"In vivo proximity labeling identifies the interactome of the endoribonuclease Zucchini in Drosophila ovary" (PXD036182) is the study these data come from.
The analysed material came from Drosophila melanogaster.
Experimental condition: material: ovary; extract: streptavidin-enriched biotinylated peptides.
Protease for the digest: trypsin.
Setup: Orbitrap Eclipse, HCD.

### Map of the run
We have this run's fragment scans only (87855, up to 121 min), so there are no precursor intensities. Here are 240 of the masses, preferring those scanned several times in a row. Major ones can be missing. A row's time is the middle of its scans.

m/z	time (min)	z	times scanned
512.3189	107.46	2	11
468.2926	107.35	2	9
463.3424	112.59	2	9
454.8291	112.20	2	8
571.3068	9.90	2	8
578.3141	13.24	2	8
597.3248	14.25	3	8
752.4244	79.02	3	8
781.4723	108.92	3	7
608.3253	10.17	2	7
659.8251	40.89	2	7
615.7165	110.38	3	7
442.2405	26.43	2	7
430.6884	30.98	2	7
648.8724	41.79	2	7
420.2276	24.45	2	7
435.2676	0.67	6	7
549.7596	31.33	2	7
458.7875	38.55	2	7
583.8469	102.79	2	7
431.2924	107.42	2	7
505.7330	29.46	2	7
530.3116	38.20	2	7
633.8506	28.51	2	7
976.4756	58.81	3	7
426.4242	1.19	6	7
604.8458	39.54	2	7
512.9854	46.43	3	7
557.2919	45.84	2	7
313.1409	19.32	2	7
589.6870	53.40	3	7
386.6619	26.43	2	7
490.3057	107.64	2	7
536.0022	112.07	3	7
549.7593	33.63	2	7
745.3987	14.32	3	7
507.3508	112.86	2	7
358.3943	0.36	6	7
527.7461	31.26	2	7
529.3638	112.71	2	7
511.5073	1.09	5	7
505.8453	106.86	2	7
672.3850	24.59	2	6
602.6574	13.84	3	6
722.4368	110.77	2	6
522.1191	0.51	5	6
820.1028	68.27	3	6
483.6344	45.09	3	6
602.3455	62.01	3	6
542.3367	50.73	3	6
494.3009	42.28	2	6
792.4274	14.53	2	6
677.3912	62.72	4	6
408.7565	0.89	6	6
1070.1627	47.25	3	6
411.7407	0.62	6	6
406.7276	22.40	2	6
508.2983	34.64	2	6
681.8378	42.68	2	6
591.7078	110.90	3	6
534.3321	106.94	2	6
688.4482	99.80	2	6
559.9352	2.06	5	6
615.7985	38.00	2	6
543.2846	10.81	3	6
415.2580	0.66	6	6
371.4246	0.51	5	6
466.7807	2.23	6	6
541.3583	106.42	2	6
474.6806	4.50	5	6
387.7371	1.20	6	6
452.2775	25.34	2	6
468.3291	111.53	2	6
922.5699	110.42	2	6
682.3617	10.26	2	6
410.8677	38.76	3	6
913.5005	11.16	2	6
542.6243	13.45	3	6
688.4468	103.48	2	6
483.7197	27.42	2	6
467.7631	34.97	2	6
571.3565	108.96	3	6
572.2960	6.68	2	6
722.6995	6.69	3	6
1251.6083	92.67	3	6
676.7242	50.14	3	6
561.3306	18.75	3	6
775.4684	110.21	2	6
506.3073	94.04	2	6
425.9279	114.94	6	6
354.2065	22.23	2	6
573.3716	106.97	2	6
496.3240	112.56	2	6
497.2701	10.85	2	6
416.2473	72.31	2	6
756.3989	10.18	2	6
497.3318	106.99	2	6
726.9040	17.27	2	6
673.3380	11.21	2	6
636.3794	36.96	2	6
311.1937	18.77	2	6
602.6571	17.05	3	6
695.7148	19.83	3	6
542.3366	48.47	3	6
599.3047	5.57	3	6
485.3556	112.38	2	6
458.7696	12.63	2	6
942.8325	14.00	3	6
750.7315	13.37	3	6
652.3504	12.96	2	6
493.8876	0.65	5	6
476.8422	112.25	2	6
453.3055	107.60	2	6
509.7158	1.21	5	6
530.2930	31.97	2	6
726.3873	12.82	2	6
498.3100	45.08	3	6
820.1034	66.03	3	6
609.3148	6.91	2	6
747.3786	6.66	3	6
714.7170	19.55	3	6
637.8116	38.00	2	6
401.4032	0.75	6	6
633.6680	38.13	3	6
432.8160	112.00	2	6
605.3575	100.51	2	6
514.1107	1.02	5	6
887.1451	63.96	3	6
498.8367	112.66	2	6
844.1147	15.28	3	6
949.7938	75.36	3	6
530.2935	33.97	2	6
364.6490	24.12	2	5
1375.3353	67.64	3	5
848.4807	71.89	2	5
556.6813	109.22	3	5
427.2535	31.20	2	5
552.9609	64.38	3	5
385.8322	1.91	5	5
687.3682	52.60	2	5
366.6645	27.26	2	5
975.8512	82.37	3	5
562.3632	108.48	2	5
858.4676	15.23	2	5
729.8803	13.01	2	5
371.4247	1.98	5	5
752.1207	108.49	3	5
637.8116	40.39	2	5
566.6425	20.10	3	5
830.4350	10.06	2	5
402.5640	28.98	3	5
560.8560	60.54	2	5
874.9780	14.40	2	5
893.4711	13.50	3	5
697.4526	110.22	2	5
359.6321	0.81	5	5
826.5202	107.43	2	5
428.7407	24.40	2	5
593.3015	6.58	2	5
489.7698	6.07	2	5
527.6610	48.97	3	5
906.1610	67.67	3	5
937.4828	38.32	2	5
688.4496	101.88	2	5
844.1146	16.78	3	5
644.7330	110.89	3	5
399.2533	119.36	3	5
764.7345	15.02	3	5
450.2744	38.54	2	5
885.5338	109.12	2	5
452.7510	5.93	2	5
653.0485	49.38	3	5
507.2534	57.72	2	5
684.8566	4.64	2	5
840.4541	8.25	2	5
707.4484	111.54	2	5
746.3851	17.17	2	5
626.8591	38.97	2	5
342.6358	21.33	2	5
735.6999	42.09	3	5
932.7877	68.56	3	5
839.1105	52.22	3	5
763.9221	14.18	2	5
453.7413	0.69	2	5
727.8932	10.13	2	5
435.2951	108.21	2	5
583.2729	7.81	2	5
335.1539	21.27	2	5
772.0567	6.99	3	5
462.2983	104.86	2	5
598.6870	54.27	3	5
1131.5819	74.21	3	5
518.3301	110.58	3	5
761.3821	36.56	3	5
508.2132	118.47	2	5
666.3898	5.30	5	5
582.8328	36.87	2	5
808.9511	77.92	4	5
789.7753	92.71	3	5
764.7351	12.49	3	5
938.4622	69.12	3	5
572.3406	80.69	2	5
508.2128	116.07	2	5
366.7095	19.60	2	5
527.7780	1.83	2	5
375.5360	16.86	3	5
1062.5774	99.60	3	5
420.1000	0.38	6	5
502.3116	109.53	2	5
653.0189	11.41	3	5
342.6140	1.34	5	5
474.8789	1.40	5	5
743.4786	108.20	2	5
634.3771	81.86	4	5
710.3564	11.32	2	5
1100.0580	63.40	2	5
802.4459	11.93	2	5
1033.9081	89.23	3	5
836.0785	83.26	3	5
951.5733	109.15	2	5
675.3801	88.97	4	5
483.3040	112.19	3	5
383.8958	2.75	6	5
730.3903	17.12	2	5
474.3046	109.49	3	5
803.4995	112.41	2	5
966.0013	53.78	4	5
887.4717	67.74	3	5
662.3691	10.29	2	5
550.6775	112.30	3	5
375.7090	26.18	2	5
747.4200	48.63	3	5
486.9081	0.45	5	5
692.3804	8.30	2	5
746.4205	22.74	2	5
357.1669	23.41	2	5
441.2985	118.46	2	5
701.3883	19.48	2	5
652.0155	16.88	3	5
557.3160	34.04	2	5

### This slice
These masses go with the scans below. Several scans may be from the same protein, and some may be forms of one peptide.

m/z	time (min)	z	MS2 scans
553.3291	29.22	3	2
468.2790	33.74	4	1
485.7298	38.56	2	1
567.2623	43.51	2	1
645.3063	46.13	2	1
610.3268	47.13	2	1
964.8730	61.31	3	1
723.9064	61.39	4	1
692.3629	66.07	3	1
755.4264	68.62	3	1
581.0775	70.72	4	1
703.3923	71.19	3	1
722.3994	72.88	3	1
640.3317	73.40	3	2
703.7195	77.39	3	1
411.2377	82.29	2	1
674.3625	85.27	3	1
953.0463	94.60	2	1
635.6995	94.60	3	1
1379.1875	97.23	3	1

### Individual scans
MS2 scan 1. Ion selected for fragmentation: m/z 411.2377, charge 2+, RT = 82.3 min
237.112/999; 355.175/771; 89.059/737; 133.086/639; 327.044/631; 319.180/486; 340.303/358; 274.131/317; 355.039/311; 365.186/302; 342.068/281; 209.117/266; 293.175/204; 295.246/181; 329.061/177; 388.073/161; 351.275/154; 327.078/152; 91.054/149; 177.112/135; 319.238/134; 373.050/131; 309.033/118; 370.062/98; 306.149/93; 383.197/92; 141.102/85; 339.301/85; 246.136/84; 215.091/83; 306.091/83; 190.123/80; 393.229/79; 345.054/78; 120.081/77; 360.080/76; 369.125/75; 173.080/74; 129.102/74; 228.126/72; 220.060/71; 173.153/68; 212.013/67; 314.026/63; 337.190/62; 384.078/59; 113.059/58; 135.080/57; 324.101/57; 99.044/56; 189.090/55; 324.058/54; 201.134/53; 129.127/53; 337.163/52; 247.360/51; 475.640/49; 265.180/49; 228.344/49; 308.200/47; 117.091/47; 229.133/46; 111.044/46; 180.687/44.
ID: unidentified

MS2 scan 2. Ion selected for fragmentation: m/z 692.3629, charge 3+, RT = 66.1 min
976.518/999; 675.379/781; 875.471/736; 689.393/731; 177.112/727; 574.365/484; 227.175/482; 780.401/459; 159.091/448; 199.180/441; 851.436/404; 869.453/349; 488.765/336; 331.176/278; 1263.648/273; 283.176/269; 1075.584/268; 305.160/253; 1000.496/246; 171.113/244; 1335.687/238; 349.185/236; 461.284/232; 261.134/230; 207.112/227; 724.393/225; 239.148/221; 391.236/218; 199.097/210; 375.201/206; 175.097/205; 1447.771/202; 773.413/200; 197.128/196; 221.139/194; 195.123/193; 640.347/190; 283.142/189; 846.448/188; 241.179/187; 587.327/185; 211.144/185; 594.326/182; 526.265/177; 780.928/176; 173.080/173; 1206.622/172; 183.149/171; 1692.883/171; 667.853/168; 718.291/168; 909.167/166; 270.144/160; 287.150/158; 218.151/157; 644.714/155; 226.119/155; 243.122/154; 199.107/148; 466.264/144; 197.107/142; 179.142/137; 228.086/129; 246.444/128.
ID: TPGQMLIAGMVTWDLTGKR, probability 99%
From: CG9135 protein (Dmel\CG9135, Q9VMI5)
Peak labels: 461.284 = y_4, 574.365 = y_5, 689.393 = y_6, 875.471 = y_7, 976.518 = y_8, 488.765 = y_8^2+, 1075.584 = y_9, 1206.622 = y_10, 1263.648 = y_11, 667.853 = y_12^2+, 1447.771 = y_13, 724.393 = y_13^2+, 780.928 = y_14^2+, 846.448 = y_15^2+, 199.107 = b_2, 869.453 = b_9, 1000.496 = b_10, 851.436 = b_9-H2O, 171.113 = a_2, 199.180 = LI-CO internal, 227.175 = LI internal, 283.142 = PGQ internal, 640.347 = PGQMLI internal, 159.091 = W immonium

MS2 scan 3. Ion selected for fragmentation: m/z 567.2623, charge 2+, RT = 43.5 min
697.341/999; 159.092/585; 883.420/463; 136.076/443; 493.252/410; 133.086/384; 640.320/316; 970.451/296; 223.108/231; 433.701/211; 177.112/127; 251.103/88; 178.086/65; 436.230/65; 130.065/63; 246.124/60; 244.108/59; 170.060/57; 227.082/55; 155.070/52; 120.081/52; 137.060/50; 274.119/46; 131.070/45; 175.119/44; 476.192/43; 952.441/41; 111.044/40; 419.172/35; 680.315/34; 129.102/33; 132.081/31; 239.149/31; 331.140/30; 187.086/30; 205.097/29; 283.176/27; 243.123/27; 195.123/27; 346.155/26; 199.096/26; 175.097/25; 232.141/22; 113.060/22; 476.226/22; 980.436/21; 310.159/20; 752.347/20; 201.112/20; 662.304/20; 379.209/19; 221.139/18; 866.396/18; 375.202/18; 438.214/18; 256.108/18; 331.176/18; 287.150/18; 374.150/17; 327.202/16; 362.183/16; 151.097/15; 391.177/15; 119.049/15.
ID: YSWGFGGFGR, probability 99%
From: CG9135 protein (Dmel\CG9135, Q9VMI5)
Peak labels: 175.119 = y_1, 232.141 = y_2, 379.209 = y_3, 436.230 = y_4, 493.252 = y_5, 640.320 = y_6, 697.341 = y_7, 883.420 = y_8, 970.451 = y_9, 251.103 = b_2, 362.183 = y_3-NH3, 476.226 = y_5-NH3, 680.315 = y_7-NH3, 866.396 = y_8-NH3, 433.701 = y_8-NH3^2+, 952.441 = y_9-H2O, 419.172 = b_3-H2O, 476.192 = b_4-H2O, 223.108 = a_2, 205.097 = GF internal, 244.108 = WG internal, 246.124 = SW-CO internal, 256.108 = SW-H2O internal, 274.119 = SW internal, 331.140 = SWG internal, 391.177 = WGF internal, 120.081 = F immonium, 136.076 = Y immonium, 159.092 = W immonium

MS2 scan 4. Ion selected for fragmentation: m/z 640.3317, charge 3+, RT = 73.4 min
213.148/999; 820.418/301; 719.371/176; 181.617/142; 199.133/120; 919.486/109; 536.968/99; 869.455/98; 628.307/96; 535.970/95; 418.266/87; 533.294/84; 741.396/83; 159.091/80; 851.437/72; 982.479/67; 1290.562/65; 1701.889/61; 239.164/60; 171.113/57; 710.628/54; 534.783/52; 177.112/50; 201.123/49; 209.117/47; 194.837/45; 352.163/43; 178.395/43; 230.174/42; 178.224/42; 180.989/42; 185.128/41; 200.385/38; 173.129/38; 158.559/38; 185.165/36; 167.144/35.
Relative to scan 2, this peptide measures about 156.09 Da lighter. Shared peaks include that scan's b_9. Moved by the same mass: that scan's y_5 to 418.266 (y_4 here), y_6 to 533.294 (y_5 here), y_7 to 719.371 (y_6 here), y_8 to 820.418 (y_7 here), y_9 to 919.486 (y_8 here).
ID: TPGQMLIAGMVTWDLTGK, probability 90%
From: CG9135 protein (Dmel\CG9135, Q9VMI5)
Peak labels: 418.266 = y_4, 533.294 = y_5, 719.371 = y_6, 820.418 = y_7, 919.486 = y_8, 628.307 = b_6, 741.396 = b_7, 869.455 = b_9, 201.123 = y_4-NH3^2+, 851.437 = b_9-H2O, 982.479 = b_10-H2O, 171.113 = a_2, 159.091 = W immonium

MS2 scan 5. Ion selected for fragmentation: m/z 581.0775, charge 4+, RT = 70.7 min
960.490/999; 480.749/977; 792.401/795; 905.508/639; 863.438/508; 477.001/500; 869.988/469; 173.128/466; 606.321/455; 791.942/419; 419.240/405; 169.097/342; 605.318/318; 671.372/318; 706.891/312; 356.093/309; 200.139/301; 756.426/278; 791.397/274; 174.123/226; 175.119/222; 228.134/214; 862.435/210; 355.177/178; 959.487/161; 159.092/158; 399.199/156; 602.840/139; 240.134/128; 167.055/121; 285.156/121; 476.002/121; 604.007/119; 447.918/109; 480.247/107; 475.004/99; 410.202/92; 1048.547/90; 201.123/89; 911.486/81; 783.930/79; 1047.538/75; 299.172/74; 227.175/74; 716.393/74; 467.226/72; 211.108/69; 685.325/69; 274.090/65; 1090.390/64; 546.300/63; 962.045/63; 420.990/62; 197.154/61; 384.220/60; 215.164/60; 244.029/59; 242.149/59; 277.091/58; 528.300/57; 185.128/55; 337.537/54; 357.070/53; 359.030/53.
ID: [Carbamidomethyl]-VQNIAGVAVAHINGFISELRR, probability 50%
From: Reticulon-like protein (Rtnl1, Q9VMW4), if the peptide is right
Peak labels: 175.119 = y_1, 546.300 = y_9^2+, 602.840 = y_10^2+, 671.372 = y_11^2+, 447.918 = y_11^3+, 706.891 = y_12^2+, 756.426 = y_13^2+, 791.942 = y_14^2+, 528.300 = y_14^3+, 869.988 = y_16^2+, 905.508 = y_17^2+, 604.007 = y_17^3+, 962.045 = y_18^2+, 285.156 = b_2, 399.199 = b_3, 716.393 = b_20^3+, 228.134 = AGV internal, 242.149 = IAG internal, 299.172 = NIA internal

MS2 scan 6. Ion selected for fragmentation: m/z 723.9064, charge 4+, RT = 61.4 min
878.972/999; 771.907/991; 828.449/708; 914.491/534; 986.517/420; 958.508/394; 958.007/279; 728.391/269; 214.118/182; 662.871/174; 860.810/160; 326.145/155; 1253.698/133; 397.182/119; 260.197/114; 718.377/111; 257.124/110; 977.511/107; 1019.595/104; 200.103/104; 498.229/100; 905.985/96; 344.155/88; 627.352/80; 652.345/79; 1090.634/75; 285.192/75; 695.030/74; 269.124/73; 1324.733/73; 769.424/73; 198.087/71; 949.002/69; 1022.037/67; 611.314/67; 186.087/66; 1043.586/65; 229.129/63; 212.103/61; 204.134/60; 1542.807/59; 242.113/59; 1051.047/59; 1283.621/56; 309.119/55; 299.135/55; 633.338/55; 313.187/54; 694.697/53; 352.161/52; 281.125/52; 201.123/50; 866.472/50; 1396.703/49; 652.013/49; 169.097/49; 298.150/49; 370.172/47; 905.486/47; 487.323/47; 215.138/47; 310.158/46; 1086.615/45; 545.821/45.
ID: AAAVPPALVVLSHEPK[Biotin]GAQETIALVGK, probability 35%
From: AT31511p (grsm, Q8IH82), if the peptide is right
Peak labels: 204.134 = y_2, 487.323 = y_5, 1086.615 = y_11, 769.424 = y_13^2+, 860.810 = y_23^3+, 214.118 = b_3, 313.187 = b_4, 285.192 = y_3-H2O

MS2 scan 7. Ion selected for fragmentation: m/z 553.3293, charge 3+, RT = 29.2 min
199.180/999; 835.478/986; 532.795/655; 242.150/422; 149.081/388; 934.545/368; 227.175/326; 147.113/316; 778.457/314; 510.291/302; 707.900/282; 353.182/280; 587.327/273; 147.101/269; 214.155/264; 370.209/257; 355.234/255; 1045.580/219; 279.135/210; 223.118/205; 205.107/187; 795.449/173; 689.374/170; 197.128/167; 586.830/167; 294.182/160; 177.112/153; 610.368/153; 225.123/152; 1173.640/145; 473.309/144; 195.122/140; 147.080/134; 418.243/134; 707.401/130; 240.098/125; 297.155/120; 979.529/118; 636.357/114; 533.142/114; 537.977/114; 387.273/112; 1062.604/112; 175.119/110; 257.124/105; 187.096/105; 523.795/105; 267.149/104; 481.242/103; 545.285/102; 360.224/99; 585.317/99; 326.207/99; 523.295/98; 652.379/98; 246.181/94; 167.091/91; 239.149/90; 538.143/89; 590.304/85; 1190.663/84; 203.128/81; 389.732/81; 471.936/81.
ID: IIQIQQVGPAHLNVK, probability 99%
From: Heat shock protein 26 (Hsp26, P02517)
Peak labels: 147.113 = y_1, 246.181 = y_2, 360.224 = y_3, 473.309 = y_4, 610.368 = y_5, 778.457 = y_7, 389.732 = y_7^2+, 835.478 = y_8, 418.243 = y_8^2+, 934.545 = y_9, 1062.604 = y_10, 1190.663 = y_11, 652.379 = y_12^2+, 227.175 = b_2, 355.234 = b_3, 1045.580 = y_10-NH3, 523.295 = y_10-NH3^2+, 1173.640 = y_11-NH3, 587.327 = y_11-NH3^2+, 707.900 = y_13-NH3^2+, 707.401 = b_6-NH3, 199.180 = a_2, 214.155 = IQ-CO internal, 242.150 = IQ internal, 257.124 = QQ internal, 370.209 = QIQ internal, 523.795 = y_10-NH3^2+ isotope

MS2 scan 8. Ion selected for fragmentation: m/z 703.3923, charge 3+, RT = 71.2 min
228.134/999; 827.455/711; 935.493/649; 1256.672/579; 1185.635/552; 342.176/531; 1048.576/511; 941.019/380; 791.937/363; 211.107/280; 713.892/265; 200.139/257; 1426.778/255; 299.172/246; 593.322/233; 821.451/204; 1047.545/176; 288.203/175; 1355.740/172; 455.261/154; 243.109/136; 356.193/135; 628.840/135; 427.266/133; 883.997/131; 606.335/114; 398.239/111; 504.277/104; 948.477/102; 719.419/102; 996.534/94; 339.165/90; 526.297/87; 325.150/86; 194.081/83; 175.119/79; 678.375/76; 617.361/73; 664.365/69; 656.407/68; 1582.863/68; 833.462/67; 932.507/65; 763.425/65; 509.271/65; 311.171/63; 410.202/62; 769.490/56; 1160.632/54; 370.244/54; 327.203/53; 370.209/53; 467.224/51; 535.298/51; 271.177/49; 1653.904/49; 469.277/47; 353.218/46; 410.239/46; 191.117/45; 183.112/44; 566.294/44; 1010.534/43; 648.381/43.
ID: VQNIAGVAVAHINGFISELR, probability 99%
From: Reticulon-like protein (Rtnl1, Q9VMW4)
Peak labels: 175.119 = y_1, 288.203 = y_2, 504.277 = y_4, 617.361 = y_5, 821.451 = y_7, 935.493 = y_8, 1048.576 = y_9, 1185.635 = y_10, 593.322 = y_10^2+, 1256.672 = y_11, 628.840 = y_11^2+, 1355.740 = y_12, 678.375 = y_12^2+, 1426.778 = y_13, 713.892 = y_13^2+, 763.425 = y_14^2+, 1582.863 = y_15, 791.937 = y_15^2+, 1653.904 = y_16, 827.455 = y_16^2+, 883.997 = y_17^2+, 941.019 = y_18^2+, 228.134 = b_2, 342.176 = b_3, 455.261 = b_4, 526.297 = b_5, 271.177 = y_2-NH3, 932.507 = y_18-NH3^2+, 996.534 = y_19-NH3^2+, 211.107 = b_2-NH3, 325.150 = b_3-NH3, 509.271 = b_5-NH3, 566.294 = b_6-NH3, 200.139 = a_2, 427.266 = a_4, 243.109 = QN internal, 299.172 = NIA internal, 327.203 = GVAV internal, 356.193 = QNI internal

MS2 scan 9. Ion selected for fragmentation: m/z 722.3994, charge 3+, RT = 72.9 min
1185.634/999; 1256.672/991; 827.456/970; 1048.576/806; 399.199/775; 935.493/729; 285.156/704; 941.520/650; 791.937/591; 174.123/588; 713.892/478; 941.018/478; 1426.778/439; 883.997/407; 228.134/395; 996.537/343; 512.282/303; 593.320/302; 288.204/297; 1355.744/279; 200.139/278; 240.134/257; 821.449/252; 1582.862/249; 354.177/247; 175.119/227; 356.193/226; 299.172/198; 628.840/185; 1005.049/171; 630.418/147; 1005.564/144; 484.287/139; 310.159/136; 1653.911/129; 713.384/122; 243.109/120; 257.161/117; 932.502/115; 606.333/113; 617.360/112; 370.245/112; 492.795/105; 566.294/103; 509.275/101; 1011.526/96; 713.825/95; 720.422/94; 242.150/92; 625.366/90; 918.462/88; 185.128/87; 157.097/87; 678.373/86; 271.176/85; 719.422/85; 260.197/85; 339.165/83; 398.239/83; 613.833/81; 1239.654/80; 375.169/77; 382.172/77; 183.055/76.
Relative to scan 8, the neutral mass is about 57.02 Da heavier. Shared peaks include scan 8's y_13, y_13^2+, y_15, y_15^2+, y_16, y_16^2+, y_17^2+ and y_18^2+. Moved by the same mass: scan 8's b_2 to 285.156, b_3 to 399.199, b_4 to 512.282.
ID: [Carbamidomethyl]-VQNIAGVAVAHINGFISELR, probability 55%
From: Reticulon-like protein (Rtnl1, Q9VMW4), if the peptide is right
Peak labels: 175.119 = y_1, 288.204 = y_2, 617.360 = y_5, 821.449 = y_7, 935.493 = y_8, 1048.576 = y_9, 1185.634 = y_10, 593.320 = y_10^2+, 1256.672 = y_11, 628.840 = y_11^2+, 1355.744 = y_12, 678.373 = y_12^2+, 1426.778 = y_13, 713.892 = y_13^2+, 1582.862 = y_15, 791.937 = y_15^2+, 1653.911 = y_16, 827.456 = y_16^2+, 883.997 = y_17^2+, 941.018 = y_18^2+, 1005.049 = y_19^2+, 157.097 = b_1, 285.156 = b_2, 399.199 = b_3, 512.282 = b_4, 271.176 = y_2-NH3, 918.462 = y_8-NH3, 1239.654 = y_11-NH3, 932.502 = y_18-NH3^2+, 996.537 = y_19-NH3^2+, 382.172 = b_3-NH3, 566.294 = b_5-NH3, 257.161 = a_2, 484.287 = a_4, 185.128 = IA internal, 200.139 = NI-CO internal, 228.134 = NI internal, 242.150 = IAG internal, 243.109 = QN internal, 299.172 = NIA internal, 356.193 = QNI internal, 941.520 = y_18^2+ isotope

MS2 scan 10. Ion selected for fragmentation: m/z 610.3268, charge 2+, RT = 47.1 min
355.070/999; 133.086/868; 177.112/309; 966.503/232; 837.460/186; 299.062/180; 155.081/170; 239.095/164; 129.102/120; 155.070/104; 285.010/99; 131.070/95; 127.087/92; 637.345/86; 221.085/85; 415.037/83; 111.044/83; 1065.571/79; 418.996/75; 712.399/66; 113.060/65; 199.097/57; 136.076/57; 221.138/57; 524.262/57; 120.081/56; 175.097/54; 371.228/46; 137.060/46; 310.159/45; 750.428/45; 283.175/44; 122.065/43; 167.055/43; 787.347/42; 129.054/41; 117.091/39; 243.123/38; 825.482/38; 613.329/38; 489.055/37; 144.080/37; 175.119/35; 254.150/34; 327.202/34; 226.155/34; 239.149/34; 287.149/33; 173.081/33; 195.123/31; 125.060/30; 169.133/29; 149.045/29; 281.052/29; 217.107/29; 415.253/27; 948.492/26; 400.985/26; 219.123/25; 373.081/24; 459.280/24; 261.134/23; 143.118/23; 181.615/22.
ID: GPVESLIYWR, probability 99%
From: Reticulon-like protein (Rtnl1, Q9VMW4)
Peak labels: 175.119 = y_1, 524.262 = y_3, 637.345 = y_4, 750.428 = y_5, 837.460 = y_6, 966.503 = y_7, 1065.571 = y_8, 155.081 = b_2, 254.150 = b_3, 948.492 = y_7-H2O, 127.087 = a_2, 226.155 = a_3, 136.076 = Y immonium

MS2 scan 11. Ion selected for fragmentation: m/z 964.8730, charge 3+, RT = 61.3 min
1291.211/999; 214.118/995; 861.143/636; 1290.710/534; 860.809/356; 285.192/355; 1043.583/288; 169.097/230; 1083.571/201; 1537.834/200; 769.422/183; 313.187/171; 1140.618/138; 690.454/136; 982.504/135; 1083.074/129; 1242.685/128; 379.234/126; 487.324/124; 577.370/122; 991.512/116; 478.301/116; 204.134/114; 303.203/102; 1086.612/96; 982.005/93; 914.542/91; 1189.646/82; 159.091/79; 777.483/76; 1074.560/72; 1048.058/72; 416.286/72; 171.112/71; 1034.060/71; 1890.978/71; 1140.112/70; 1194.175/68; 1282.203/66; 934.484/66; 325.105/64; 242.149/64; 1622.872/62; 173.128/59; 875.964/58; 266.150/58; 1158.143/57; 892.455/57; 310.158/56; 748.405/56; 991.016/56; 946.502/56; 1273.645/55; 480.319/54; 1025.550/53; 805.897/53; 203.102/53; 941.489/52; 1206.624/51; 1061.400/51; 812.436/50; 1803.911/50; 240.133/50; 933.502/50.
ID: AAAVPPALVVLSHEPK[Biotin]GAQETIALVGK, probability 40%
From: AT31511p (grsm, Q8IH82), if the peptide is right
Peak labels: 204.134 = y_2, 303.203 = y_3, 416.286 = y_4, 487.324 = y_5, 1086.612 = y_11, 1537.834 = y_13, 769.422 = y_13^2+, 1890.978 = y_16, 1158.143 = y_20^2+, 1290.710 = y_23^2+, 214.118 = b_3, 313.187 = b_4, 285.192 = y_3-H2O, 1282.203 = y_23-NH3^2+, 242.149 = AAV internal, 266.150 = PPA internal, 379.234 = PPAL internal, 478.301 = PPALV internal, 480.319 = PALVV internal, 577.370 = PPALVV internal, 1291.211 = y_23^2+ isotope

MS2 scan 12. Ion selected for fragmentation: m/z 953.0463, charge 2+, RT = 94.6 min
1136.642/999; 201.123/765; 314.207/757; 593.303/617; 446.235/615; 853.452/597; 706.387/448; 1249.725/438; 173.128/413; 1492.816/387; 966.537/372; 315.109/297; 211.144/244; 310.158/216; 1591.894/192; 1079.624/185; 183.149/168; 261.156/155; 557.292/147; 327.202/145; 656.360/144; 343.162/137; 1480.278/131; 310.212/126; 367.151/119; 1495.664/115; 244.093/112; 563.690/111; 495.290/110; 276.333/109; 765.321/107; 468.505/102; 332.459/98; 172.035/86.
ID: SLIVNELGLLFLFGQNK, probability 99%
From: CG9135 protein (Dmel\CG9135, Q9VMI5)
Peak labels: 261.156 = y_2, 446.235 = y_4, 593.303 = y_5, 706.387 = y_6, 853.452 = y_7, 966.537 = y_8, 1079.624 = y_9, 1136.642 = y_10, 1249.725 = y_11, 1492.816 = y_13, 1591.894 = y_14, 201.123 = b_2, 314.207 = b_3, 656.360 = b_6, 173.128 = a_2, 244.093 = NE internal, 327.202 = IVN internal, 343.162 = VNE internal

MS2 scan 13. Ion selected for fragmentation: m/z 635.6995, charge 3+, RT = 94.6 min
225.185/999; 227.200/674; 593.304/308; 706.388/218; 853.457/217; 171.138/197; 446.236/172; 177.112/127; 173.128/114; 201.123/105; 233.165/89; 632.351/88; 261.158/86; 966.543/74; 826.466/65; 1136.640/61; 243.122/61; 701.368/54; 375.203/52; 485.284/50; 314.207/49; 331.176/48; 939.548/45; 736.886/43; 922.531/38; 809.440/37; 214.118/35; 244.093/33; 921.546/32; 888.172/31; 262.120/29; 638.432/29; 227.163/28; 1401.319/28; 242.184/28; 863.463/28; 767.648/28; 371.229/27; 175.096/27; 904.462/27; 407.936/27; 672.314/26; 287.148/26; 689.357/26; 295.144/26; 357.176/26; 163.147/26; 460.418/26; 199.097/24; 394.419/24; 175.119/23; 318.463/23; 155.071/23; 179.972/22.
The same neutral mass as scan 12, at another charge and at about the same time. Recurring here: that scan's b_3, y_2, y_4, y_5, y_6, y_7, y_8 and y_10.
ID: SLIVNELGLLFLFGQNK, probability 99%
From: CG9135 protein (Dmel\CG9135, Q9VMI5)
Peak labels: 261.158 = y_2, 446.236 = y_4, 593.304 = y_5, 706.388 = y_6, 853.457 = y_7, 966.543 = y_8, 1136.640 = y_10, 201.123 = b_2, 314.207 = b_3, 826.466 = b_8, 939.548 = b_9, 689.357 = y_6-NH3, 809.440 = b_8-NH3, 921.546 = b_9-H2O, 922.531 = b_9-NH3, 173.128 = a_2, 357.176 = NEL internal

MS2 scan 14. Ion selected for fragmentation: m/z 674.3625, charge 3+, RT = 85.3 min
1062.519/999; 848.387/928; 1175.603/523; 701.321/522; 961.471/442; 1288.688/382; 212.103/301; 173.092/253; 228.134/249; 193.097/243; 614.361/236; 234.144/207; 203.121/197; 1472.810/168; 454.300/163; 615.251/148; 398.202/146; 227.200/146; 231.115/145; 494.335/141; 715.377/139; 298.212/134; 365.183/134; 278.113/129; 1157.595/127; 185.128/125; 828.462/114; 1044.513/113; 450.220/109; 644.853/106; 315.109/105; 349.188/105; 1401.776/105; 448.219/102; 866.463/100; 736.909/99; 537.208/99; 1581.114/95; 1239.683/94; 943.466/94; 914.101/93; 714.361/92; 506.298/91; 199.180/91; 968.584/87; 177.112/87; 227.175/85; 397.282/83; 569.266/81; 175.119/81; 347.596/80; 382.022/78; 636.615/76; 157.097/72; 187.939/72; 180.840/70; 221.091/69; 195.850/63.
ID: ATGYGVALLLTLFGGHTDSK, probability 99%
From: AT31511p (grsm, Q8IH82)
Peak labels: 234.144 = y_2, 450.220 = y_4, 701.321 = y_7, 848.387 = y_8, 961.471 = y_9, 1062.519 = y_10, 1175.603 = y_11, 1288.688 = y_12, 644.853 = y_12^2+, 1401.776 = y_13, 1472.810 = y_14, 736.909 = y_14^2+, 173.092 = b_2, 569.266 = y_5-H2O, 943.466 = y_9-H2O, 1044.513 = y_10-H2O, 1157.595 = y_11-H2O, 212.103 = b_3-H2O, 715.377 = b_8-H2O, 828.462 = b_9-H2O, 157.097 = GV internal, 185.128 = AL internal, 193.097 = GY-CO internal, 199.180 = LL-CO internal, 221.091 = GY internal, 227.175 = LL internal, 228.134 = GVA internal, 278.113 = GYG internal, 298.212 = ALL internal, 397.282 = VALL internal

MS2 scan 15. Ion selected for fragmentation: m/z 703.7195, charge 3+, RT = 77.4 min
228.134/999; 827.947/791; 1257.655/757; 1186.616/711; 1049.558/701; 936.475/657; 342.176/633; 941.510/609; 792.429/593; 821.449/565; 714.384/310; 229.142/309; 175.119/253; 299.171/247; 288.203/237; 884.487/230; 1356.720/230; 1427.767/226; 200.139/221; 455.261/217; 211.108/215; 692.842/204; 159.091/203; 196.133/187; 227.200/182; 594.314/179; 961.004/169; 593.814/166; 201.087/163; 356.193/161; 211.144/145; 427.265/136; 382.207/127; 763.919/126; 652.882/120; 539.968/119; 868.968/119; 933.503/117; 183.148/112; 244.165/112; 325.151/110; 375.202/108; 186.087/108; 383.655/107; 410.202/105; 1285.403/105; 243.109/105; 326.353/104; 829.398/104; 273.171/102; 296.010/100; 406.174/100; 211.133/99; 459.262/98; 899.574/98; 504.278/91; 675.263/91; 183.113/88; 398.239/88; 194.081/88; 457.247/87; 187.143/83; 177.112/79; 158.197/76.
Relative to scan 8, this peptide measures about 0.98 Da heavier. Recurring here: scan 8's b_2, b_3, b_4, y_1, y_2, y_4 and y_7. Moved by the same mass, divided by the ion's charge: scan 8's y_8 to 936.475, y_9 to 1049.558, y_10 to 1186.616, y_10^2+ to 593.814, y_11 to 1257.655.
ID: VQNIAGVAVAHIN[Deamidated]GFISELR, probability 99%
From: Reticulon-like protein (Rtnl1, Q9VMW4)
Peak labels: 175.119 = y_1, 288.203 = y_2, 504.278 = y_4, 821.449 = y_7, 936.475 = y_8, 1049.558 = y_9, 1186.616 = y_10, 593.814 = y_10^2+, 1257.655 = y_11, 1356.720 = y_12, 1427.767 = y_13, 714.384 = y_13^2+, 763.919 = y_14^2+, 792.429 = y_15^2+, 827.947 = y_16^2+, 884.487 = y_17^2+, 941.510 = y_18^2+, 228.134 = b_2, 342.176 = b_3, 455.261 = b_4, 211.108 = b_2-NH3, 325.151 = b_3-NH3, 200.139 = a_2, 427.265 = a_4, 243.109 = QN internal, 299.171 = NIA internal, 356.193 = QNI internal, 594.314 = y_10^2+ isotope

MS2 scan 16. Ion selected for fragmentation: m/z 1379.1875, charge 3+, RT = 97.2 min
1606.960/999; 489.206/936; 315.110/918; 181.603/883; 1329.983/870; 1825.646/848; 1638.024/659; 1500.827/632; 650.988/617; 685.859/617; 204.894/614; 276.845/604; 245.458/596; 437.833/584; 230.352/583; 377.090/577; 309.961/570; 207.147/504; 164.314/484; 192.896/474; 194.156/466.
ID: none found

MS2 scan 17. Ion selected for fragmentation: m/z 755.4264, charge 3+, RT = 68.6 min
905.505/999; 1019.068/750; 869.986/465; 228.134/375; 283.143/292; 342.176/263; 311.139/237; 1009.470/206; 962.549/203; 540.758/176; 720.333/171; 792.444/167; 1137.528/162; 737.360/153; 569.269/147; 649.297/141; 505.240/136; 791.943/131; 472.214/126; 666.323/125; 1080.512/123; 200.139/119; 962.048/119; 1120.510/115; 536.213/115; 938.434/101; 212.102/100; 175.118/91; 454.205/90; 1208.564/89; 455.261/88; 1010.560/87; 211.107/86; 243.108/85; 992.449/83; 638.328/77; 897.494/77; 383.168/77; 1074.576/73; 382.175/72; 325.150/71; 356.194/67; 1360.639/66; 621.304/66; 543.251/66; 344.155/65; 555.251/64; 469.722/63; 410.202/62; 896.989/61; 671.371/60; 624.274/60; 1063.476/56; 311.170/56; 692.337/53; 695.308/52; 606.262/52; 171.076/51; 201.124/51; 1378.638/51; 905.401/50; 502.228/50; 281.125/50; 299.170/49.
Compared with scan 8, this peptide measures about 156.10 Da heavier. Recurring here: scan 8's b_2, b_3, b_4 and y_1. Moved by the same mass, divided by the ion's charge: scan 8's y_10^2+ to 671.371 (y_11^2+ here), y_13^2+ to 791.943 (y_14^2+ here), y_15^2+ to 869.986 (y_16^2+ here), y_16^2+ to 905.505 (y_17^2+ here), y_17^2+ to 962.048 (y_18^2+ here).
ID: VQNIAGVAVAHINGFISELRR, probability 90%
From: Reticulon-like protein (Rtnl1, Q9VMW4)
Peak labels: 175.118 = y_1, 671.371 = y_11^2+, 791.943 = y_14^2+, 869.986 = y_16^2+, 905.505 = y_17^2+, 962.048 = y_18^2+, 1019.068 = y_19^2+, 228.134 = b_2, 342.176 = b_3, 455.261 = b_4, 1074.576 = y_9-NH3, 896.989 = y_17-NH3^2+, 1010.560 = y_19-NH3^2+, 211.107 = b_2-NH3, 325.150 = b_3-NH3, 200.139 = a_2, 201.124 = IS internal, 243.108 = QN internal, 299.170 = NIA internal, 356.194 = QNI internal, 792.444 = y_14^2+ isotope, 897.494 = y_17-NH3^2+ isotope, 962.549 = y_18^2+ isotope

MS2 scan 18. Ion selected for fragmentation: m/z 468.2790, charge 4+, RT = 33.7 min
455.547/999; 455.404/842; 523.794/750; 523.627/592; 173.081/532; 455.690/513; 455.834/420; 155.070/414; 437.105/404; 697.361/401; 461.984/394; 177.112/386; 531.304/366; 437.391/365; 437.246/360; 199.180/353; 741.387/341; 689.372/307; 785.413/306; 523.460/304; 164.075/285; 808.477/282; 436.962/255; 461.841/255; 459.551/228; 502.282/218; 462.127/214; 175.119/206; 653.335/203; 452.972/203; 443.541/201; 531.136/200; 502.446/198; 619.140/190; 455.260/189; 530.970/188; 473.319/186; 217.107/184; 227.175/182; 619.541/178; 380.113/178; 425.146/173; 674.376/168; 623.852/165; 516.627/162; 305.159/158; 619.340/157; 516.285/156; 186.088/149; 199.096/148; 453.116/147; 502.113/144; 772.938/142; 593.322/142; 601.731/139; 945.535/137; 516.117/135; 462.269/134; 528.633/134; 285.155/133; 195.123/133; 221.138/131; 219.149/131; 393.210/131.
ID: IIVGQLSTIHGNIVLHR, probability 90%
From: ATP-binding cassette sub-family F member 3 (Dmel\CG9330, Q9VW13)
Peak labels: 175.119 = y_1, 808.477 = y_7, 945.535 = y_8, 623.852 = y_11^2+, 772.938 = y_14^2+, 227.175 = b_2, 199.180 = a_2

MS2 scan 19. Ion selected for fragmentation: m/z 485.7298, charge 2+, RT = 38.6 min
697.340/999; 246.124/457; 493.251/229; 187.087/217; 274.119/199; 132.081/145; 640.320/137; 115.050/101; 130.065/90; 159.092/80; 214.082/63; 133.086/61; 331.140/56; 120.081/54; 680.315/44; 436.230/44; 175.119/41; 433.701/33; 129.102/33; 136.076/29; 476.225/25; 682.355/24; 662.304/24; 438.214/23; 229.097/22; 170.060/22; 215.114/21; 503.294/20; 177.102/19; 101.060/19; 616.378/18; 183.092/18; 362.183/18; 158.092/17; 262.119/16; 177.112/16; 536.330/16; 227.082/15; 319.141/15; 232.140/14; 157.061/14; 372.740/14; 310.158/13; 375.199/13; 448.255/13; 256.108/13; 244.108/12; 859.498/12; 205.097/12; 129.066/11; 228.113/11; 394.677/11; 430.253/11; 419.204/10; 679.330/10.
Relative to scan 3, this peptide measures about 163.06 Da lighter. Shared peaks include scan 3's y_1, y_2, y_4, y_5, y_6 and y_7.
ID: SWGFGGFGR, probability 99%
From: CG9135 protein (Dmel\CG9135, Q9VMI5)
Peak labels: 175.119 = y_1, 232.140 = y_2, 436.230 = y_4, 493.251 = y_5, 640.320 = y_6, 697.340 = y_7, 274.119 = b_2, 331.140 = b_3, 158.092 = y_1-NH3, 215.114 = y_2-NH3, 362.183 = y_3-NH3, 419.204 = y_4-NH3, 476.225 = y_5-NH3, 680.315 = y_7-NH3, 433.701 = y_8-NH3^2+, 256.108 = b_2-H2O, 246.124 = a_2, 115.050 = GG internal, 177.102 = GF-CO internal, 205.097 = GF internal, 244.108 = WG internal, 262.119 = GFG internal, 319.141 = GFGG internal, 120.081 = F immonium, 159.092 = W immonium

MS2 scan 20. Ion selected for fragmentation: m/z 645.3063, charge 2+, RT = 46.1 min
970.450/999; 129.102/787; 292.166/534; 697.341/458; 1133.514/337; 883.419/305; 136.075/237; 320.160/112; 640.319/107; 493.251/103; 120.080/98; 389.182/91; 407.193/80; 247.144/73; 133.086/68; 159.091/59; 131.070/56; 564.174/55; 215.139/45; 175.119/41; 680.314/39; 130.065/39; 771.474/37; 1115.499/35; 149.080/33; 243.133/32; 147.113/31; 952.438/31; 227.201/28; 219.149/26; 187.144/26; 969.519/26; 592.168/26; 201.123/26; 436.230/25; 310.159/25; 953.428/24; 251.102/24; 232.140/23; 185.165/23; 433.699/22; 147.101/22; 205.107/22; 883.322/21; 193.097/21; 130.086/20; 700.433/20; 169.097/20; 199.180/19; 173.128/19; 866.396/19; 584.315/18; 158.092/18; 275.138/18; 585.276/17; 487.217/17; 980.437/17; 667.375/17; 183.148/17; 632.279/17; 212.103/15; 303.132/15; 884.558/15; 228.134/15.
Against scan 3, the neutral mass is about 156.09 Da heavier. Recurring here: that scan's y_1, y_2, y_4, y_5, y_6, y_7, y_8 and y_9. Shifted by that mass: scan 3's b_2 to 407.193 (b_3 here).
ID: [Carbamidomethyl]-VYSWGFGGFGR, probability 80%
From: CG9135 protein (Dmel\CG9135, Q9VMI5), if the peptide is right
Peak labels: 175.119 = y_1, 232.140 = y_2, 436.230 = y_4, 493.251 = y_5, 640.319 = y_6, 697.341 = y_7, 883.419 = y_8, 970.450 = y_9, 1133.514 = y_10, 320.160 = b_2, 407.193 = b_3, 1115.499 = b_10, 158.092 = y_1-NH3, 680.314 = y_7-NH3, 866.396 = y_8-NH3, 433.699 = y_8-NH3^2+, 952.438 = y_9-H2O, 953.428 = y_9-NH3, 389.182 = b_3-H2O, 632.279 = b_5-H2O, 129.102 = a_1, 292.166 = a_2, 251.102 = YS internal, 120.080 = F immonium, 136.075 = Y immonium, 159.091 = W immonium

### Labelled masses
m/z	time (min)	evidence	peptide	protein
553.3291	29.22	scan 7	IIQIQQVGPAHLNVK	Hsp26
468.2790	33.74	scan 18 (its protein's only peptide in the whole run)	IIVGQLSTIHGNIVLHR	ATP-binding cassette sub-family F member 3 (Q9VW13) (rests on one peptide)
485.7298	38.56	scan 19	SWGFGGFGR	CG9135 protein (Q9VMI5)
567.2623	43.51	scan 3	YSWGFGGFGR	CG9135 protein (Q9VMI5)
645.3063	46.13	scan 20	[Carbamidomethyl]-VYSWGFGGFGR (uncertain)	CG9135 protein (Q9VMI5), if the peptide is right
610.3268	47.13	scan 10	GPVESLIYWR	Rtnl1
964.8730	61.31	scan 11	AAAVPPALVVLSHEPK[Biotin]GAQETIALVGK (only a guess)	grsm, if the peptide is right
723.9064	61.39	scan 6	AAAVPPALVVLSHEPK[Biotin]GAQETIALVGK (only a guess)	grsm, if the peptide is right
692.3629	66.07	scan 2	TPGQMLIAGMVTWDLTGKR	CG9135 protein (Q9VMI5)
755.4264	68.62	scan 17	VQNIAGVAVAHINGFISELRR	Rtnl1
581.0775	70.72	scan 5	[Carbamidomethyl]-VQNIAGVAVAHINGFISELRR (only a guess)	Rtnl1, if the peptide is right
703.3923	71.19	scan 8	VQNIAGVAVAHINGFISELR	Rtnl1
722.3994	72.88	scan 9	[Carbamidomethyl]-VQNIAGVAVAHINGFISELR (uncertain)	Rtnl1, if the peptide is right
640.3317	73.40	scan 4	TPGQMLIAGMVTWDLTGK	CG9135 protein (Q9VMI5)
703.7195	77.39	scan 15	VQNIAGVAVAHIN[Deamidated]GFISELR	Rtnl1
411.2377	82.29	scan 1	unknown	-
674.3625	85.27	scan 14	ATGYGVALLLTLFGGHTDSK	grsm
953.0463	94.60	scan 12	SLIVNELGLLFLFGQNK	CG9135 protein (Q9VMI5)
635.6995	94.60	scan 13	SLIVNELGLLFLFGQNK	CG9135 protein (Q9VMI5)
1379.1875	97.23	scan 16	unknown	-

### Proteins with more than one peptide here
- Scans 2, 3, 4, 12, 13 and 19: 5 peptides of CG9135 protein (Dmel\CG9135, Q9VMI5). These scans cover residues 75-93, 319-328 and 363-379 of its 487 residues. Scan 20 may belong here too.
- Scans 8, 10, 15 and 17: 3 peptides of Reticulon-like protein (Rtnl1, Q9VMW4). These scans cover residues 24-33 and 109-129 of its 222 residues. Scans 5 and 9 may belong here too.